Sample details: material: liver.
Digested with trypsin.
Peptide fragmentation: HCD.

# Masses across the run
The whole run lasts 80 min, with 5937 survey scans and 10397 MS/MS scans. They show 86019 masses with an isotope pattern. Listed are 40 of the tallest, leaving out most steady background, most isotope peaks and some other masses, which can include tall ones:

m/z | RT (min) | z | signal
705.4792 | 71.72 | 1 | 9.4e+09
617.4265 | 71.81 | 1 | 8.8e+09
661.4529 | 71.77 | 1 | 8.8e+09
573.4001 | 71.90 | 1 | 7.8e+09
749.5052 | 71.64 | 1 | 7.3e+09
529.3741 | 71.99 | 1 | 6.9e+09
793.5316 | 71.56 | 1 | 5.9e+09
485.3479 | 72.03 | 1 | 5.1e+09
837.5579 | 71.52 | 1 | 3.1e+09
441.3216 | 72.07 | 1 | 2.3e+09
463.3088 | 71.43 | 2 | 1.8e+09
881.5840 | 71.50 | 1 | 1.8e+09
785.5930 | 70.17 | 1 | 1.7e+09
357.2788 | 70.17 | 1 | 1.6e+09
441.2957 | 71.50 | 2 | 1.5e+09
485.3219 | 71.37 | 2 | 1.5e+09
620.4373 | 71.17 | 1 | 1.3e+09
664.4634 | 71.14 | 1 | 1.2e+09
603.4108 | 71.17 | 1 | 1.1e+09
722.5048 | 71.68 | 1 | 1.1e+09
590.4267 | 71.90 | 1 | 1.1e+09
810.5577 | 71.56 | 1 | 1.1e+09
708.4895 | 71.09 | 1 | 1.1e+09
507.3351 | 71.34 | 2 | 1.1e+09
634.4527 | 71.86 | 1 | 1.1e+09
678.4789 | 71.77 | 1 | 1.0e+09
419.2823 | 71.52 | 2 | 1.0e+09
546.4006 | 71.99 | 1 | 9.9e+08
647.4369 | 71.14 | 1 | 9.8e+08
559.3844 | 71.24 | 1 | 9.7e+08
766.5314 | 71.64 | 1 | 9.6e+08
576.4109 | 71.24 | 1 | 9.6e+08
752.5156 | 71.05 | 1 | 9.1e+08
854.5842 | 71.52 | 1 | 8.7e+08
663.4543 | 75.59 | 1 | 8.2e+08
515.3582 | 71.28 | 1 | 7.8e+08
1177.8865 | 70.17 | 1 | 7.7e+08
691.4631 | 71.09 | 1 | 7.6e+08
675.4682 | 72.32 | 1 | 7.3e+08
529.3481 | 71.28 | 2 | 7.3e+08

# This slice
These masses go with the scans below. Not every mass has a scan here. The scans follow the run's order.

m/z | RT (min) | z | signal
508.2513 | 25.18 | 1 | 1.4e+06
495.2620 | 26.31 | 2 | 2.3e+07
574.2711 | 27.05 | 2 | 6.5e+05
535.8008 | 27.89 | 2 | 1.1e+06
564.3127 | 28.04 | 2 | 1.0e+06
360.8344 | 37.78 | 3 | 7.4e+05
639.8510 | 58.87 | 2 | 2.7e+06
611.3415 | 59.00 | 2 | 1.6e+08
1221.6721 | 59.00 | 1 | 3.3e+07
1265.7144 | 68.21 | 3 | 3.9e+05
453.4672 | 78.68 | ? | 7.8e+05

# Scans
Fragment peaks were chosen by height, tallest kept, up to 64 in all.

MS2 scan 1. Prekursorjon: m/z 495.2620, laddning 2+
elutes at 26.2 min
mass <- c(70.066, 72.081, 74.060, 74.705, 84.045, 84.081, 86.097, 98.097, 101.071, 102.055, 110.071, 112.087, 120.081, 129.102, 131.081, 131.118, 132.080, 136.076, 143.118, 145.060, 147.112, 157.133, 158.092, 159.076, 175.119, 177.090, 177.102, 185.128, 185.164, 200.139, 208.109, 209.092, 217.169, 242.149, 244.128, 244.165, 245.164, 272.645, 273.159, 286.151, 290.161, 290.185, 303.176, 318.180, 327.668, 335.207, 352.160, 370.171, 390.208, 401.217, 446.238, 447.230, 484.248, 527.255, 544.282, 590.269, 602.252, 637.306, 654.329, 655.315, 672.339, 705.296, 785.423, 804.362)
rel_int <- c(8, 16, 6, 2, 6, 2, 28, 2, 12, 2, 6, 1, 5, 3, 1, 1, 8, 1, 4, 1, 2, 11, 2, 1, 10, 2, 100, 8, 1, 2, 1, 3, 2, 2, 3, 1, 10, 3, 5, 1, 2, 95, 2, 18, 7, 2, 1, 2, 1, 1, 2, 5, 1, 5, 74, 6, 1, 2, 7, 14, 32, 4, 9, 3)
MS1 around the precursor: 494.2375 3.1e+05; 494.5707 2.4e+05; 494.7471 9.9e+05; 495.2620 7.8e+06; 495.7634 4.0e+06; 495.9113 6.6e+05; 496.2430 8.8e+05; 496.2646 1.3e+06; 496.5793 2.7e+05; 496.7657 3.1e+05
Proposed peptide: (cam)-FLQPGSQR (85%)
Assignments: {"Imm-P": 70.066, "Imm-Q-NH3": 84.045, "Imm-L/I": 86.097, "Imm-Q": 101.071, "Imm-R-NH3": 112.087, "Imm-F": 120.081, "int. GS": 145.060, "y1-NH3": 158.092, "y1": 175.119, "a1": 177.102, "int. LQ": 242.149, "y5++": 272.645, "y2-NH3": 286.151, "a2": 290.185, "y2": 303.176, "b2": 318.180, "y6-H2O++": 327.668, "int. QPGS": 370.171, "y3": 390.208, "b3": 446.238, "y4": 447.230, "y5-NH3": 527.255, "y5": 544.282, "y6-H2O": 654.329, "y6-NH3": 655.315, "y6": 672.339, "y7": 785.423}

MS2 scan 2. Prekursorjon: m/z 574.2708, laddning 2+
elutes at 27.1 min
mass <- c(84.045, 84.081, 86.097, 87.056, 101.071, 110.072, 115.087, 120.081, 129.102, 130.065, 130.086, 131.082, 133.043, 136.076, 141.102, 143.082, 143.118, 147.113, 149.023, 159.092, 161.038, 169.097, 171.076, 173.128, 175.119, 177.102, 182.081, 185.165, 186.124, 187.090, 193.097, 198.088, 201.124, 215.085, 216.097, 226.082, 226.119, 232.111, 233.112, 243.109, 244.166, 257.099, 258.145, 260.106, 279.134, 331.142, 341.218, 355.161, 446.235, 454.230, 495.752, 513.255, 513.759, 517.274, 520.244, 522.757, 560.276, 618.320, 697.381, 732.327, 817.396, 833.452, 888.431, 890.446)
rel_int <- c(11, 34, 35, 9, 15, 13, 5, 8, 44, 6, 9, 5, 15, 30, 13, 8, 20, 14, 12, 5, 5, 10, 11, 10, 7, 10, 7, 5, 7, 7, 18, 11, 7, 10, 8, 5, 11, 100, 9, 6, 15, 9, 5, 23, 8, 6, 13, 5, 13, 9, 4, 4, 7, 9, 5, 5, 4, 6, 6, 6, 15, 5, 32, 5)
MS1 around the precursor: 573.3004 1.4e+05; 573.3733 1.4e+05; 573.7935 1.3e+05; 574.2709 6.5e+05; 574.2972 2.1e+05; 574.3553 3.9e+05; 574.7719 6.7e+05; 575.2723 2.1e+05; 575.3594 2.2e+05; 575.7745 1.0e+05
Proposed peptide: C(cam)VAGGWAGGNAK (75%)
Assignments: {"Imm-K-NH3": 84.081, "Imm-N": 87.056, "y1-H2O": 129.102, "y1-NH3": 130.086, "a1": 133.043, "y1": 147.113, "Imm-W": 159.092, "y2-NH3": 201.124, "a2": 232.111, "int. GNA": 243.109, "b2": 260.106, "b3": 331.142, "y5": 446.235, "y6": 517.274, "y9": 817.396, "y10": 888.431}

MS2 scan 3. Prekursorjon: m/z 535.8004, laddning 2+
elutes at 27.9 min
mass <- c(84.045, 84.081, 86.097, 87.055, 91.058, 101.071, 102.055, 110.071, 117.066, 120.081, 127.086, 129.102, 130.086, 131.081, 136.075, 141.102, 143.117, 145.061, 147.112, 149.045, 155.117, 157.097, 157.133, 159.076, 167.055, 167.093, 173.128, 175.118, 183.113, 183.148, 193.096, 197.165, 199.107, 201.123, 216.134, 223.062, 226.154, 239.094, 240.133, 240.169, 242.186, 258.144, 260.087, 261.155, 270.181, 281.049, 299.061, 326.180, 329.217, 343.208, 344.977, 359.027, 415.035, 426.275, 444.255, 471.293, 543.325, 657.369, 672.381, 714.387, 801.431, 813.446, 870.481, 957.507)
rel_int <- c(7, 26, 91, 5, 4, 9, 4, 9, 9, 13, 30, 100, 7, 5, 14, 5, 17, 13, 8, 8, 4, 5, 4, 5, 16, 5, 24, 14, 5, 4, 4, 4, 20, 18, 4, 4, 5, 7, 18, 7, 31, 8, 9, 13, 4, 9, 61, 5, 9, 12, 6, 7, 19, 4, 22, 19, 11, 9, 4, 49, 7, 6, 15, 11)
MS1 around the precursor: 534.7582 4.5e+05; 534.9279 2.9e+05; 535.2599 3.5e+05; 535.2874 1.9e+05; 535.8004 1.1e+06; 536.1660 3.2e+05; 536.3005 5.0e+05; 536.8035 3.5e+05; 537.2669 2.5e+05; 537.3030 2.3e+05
Proposed peptide: ISGVGNVTPAR (99%)
Assignments: {"Imm-L/I": 86.097, "Imm-N": 87.055, "a2": 173.128, "y1": 175.118, "b2-H2O": 183.113, "b2": 201.123, "b3-H2O": 240.133, "b3": 258.144, "y3-NH3": 326.180, "y3": 343.208, "y4": 444.255, "y5": 543.325, "y6": 657.369, "y7": 714.387, "y8": 813.446, "y9": 870.481, "y10": 957.507}

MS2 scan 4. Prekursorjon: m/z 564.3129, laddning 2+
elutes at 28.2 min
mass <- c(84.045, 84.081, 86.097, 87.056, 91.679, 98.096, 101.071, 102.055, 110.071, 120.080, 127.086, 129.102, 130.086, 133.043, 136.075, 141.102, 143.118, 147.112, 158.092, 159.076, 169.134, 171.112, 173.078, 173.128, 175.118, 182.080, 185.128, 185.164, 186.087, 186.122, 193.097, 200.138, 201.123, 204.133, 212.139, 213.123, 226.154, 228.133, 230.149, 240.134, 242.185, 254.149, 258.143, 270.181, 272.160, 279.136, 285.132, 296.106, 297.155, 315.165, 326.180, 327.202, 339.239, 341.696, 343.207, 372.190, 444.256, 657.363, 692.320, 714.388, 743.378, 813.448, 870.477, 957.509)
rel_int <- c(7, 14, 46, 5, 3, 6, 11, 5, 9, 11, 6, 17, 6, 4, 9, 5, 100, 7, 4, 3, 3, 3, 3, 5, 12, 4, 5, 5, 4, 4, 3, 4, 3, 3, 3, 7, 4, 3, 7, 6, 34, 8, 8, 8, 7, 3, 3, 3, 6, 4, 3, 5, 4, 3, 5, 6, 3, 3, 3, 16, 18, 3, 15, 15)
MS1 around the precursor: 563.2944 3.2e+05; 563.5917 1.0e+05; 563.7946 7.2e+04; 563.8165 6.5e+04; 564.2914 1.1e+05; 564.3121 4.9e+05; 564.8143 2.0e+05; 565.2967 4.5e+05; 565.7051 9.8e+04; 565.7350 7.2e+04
Against scan 3, this peptide measures about 57.03 Da heavier. Shared peaks include that scan's y1, y3, y4, y6, y7, y8, y9 and y10. Moved by the same mass: scan 3's b2 to 258.143, b3 to 315.165.
Proposed peptide: (cam)-ISGVGNVTPAR (85%)
Assignments: {"Imm-L/I": 86.097, "Imm-N": 87.056, "a1": 143.118, "y1-NH3": 158.092, "b1": 171.112, "int. VT-CO": 173.128, "y1": 175.118, "int. VT": 201.123, "a2": 230.149, "b2-H2O": 240.134, "b2": 258.143, "b3-H2O": 297.155, "b3": 315.165, "y3-NH3": 326.180, "y3": 343.207, "y4": 444.256, "y6": 657.363, "y7": 714.388, "y8": 813.448, "y9": 870.477, "y10": 957.509}

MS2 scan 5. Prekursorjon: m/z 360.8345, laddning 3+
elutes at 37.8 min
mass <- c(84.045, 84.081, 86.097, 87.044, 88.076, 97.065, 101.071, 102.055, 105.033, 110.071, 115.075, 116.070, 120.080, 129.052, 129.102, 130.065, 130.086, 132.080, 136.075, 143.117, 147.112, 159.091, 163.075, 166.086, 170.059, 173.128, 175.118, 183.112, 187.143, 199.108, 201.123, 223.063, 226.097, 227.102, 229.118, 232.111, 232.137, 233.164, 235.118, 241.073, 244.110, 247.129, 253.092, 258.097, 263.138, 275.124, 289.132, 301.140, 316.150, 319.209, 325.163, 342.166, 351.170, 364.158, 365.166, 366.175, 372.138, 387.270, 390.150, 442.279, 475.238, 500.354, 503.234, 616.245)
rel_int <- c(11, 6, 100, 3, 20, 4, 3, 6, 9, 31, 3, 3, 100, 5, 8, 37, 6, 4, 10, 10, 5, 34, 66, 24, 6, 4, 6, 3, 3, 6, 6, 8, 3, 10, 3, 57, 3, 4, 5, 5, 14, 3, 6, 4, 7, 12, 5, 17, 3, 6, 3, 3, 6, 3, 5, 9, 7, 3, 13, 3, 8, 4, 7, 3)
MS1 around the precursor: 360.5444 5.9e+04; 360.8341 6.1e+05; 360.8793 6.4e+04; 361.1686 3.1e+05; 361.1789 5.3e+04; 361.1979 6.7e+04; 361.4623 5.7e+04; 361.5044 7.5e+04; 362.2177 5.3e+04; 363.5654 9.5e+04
Proposed peptide: LDHHPEWF (50%)
Assignments: {"Imm-E-H2O": 84.045, "Imm-L/I": 86.097, "Imm-E": 102.055, "Imm-H": 110.071, "Imm-F": 120.080, "Imm-W": 159.091, "y1": 166.086, "int. PE-CO": 199.108, "a2": 201.123, "int. PE": 227.102, "b2": 229.118, "int. HP": 235.118, "int. HH-CO": 247.129, "int. DH": 253.092, "int. HH": 275.124, "int. HPE": 364.158, "b6++": 365.166, "b3": 366.175, "int. DHH": 390.150, "a4": 475.238, "b4": 503.234}

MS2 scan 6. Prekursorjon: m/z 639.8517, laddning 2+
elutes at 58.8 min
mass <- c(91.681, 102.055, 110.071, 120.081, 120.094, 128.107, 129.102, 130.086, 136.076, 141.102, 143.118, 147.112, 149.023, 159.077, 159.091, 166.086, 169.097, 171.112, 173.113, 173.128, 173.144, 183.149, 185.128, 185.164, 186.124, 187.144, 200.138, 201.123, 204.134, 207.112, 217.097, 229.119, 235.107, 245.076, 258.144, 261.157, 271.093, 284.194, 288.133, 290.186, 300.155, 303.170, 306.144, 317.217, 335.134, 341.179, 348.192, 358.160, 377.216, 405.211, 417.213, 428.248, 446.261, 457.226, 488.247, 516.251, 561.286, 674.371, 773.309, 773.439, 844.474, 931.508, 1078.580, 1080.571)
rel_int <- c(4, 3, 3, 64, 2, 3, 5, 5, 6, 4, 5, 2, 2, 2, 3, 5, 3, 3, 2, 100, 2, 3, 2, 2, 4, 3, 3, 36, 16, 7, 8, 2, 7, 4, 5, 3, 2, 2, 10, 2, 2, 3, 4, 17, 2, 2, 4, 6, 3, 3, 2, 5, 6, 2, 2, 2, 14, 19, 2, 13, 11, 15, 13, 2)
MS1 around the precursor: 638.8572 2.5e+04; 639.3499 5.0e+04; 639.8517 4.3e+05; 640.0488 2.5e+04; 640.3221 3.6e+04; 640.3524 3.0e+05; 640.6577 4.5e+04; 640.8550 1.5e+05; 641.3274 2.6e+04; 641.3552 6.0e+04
Proposed peptide: SIFSAVLDE(cam)LK (25%); SIFSAVLDELK(cam) (15%)
The fragments leave the site open.
Assignments, taking the likeliest candidate: {"Imm-F": 120.081, "y1-H2O": 129.102, "y1-NH3": 130.086, "int. AV-CO": 143.118, "y1": 147.112, "int. SA": 159.077, "int. AV": 171.112, "a2": 173.128, "b2": 201.123, "int. FS-CO": 207.112, "int. FS-H2O": 217.097, "int. LD": 229.119, "int. FS": 235.107, "int. SAV": 258.144, "int. IF": 261.157, "int. AVL": 284.194, "int. FSA-H2O": 288.133, "int. E(cam)L": 300.155, "int. FSA": 306.144, "b3": 348.192, "int. FSAV": 405.211, "b4-H2O": 417.213, "y3-H2O": 428.248, "y3": 446.261, "b5-H2O": 488.247, "y4": 561.286, "y5": 674.371, "y6": 773.439, "y7": 844.474, "y8": 931.508, "y9": 1078.580}

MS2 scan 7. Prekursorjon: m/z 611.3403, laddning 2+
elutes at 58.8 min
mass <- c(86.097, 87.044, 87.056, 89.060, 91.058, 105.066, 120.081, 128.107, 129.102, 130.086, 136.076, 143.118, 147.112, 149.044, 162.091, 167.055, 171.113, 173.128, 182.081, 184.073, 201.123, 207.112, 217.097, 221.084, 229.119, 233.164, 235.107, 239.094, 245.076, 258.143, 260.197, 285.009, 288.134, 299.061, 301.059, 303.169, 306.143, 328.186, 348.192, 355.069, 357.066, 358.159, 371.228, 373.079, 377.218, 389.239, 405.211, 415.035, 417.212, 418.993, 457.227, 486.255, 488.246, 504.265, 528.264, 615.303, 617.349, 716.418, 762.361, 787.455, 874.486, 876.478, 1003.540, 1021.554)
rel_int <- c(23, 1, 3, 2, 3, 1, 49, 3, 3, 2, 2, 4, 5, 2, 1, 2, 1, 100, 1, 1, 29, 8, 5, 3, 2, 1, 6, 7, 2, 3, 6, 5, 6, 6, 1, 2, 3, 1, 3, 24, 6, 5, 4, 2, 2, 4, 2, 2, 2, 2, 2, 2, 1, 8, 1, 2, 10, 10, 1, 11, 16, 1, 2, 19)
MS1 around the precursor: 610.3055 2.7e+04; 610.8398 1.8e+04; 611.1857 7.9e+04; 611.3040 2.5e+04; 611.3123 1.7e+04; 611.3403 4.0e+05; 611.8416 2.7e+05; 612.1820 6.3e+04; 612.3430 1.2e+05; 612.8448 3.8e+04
Proposed peptide: SIFSAVLDELK (99%)
Assignments: {"Imm-L/I": 86.097, "Imm-F": 120.081, "y1-H2O": 129.102, "y1-NH3": 130.086, "int. AV-CO": 143.118, "y1": 147.112, "int. AV": 171.113, "a2": 173.128, "b2": 201.123, "int. FS-CO": 207.112, "int. FS-H2O": 217.097, "int. LD": 229.119, "int. FS": 235.107, "int. DE": 245.076, "int. SAV": 258.143, "y2": 260.197, "int. FSA-H2O": 288.134, "int. FSA": 306.143, "int. VLD": 328.186, "b3": 348.192, "int. LDE": 358.159, "y3-H2O": 371.228, "y3": 389.239, "int. FSAV": 405.211, "b4-H2O": 417.212, "int. VLDE": 457.227, "y4-H2O": 486.255, "b5-H2O": 488.246, "y4": 504.265, "y5": 617.349, "y6": 716.418, "y7": 787.455, "y8": 874.486, "y9-H2O": 1003.540, "y9": 1021.554}

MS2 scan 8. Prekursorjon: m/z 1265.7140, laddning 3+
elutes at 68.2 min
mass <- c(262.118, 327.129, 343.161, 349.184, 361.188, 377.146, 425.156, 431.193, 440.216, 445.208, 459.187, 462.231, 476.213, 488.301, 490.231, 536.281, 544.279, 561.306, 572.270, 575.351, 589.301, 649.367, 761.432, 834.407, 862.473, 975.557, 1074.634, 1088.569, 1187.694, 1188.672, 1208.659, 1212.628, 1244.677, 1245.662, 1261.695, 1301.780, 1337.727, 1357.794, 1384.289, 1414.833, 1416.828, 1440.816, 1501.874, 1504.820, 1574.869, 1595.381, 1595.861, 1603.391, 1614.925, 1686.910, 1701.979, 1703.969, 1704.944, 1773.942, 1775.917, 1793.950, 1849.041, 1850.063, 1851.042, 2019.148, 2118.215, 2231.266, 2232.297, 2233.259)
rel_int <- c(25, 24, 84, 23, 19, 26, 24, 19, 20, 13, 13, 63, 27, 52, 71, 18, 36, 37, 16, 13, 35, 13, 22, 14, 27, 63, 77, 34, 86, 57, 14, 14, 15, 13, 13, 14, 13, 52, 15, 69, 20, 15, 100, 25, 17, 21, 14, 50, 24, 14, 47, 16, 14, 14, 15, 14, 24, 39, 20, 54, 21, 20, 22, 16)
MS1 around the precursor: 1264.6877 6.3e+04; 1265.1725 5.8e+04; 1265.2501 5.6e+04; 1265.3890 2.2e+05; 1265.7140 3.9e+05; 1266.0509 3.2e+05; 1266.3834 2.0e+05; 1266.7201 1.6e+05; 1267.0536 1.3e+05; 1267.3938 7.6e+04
Proposed peptide: LDNFVPNDLPTSHILVGLFSISGGLIVITWLLSSR as its M+1 isotope (90%)
Assignments: {"int. NF": 262.118, "int. PND": 327.129, "b3": 343.161, "y3": 349.184, "int. DNF": 377.146, "a4": 462.231, "int. DNFV": 476.213, "b4": 490.231, "int. PTSHI": 536.281, "b5-NH3": 572.270, "y5": 575.351, "b5": 589.301, "int. PTSHIL": 649.367, "y6": 761.432, "y7": 862.473, "y8": 975.557, "y9": 1074.634, "y10": 1187.694, "y12": 1357.794, "y13": 1414.833, "y14": 1501.874, "y30++": 1603.391, "y15": 1614.925, "y16": 1701.979, "b16": 1775.917, "y17": 1849.041, "y19": 2019.148, "y20": 2118.215, "y21": 2231.266}

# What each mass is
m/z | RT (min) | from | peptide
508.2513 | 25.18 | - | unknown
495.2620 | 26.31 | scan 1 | (cam)-FLQPGSQR
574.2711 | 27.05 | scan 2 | C(cam)VAGGWAGGNAK (uncertain)
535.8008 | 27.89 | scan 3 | ISGVGNVTPAR
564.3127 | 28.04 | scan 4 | (cam)-ISGVGNVTPAR
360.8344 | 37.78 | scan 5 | LDHHPEWF (uncertain)
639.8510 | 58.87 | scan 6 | SIFSAVLDE(cam)LK (only a guess)
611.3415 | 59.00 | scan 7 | SIFSAVLDELK
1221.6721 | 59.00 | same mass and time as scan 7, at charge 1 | SIFSAVLDELK
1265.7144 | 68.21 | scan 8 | LDNFVPNDLPTSHILVGLFSISGGLIVITWLLSSR as its M+1 isotope
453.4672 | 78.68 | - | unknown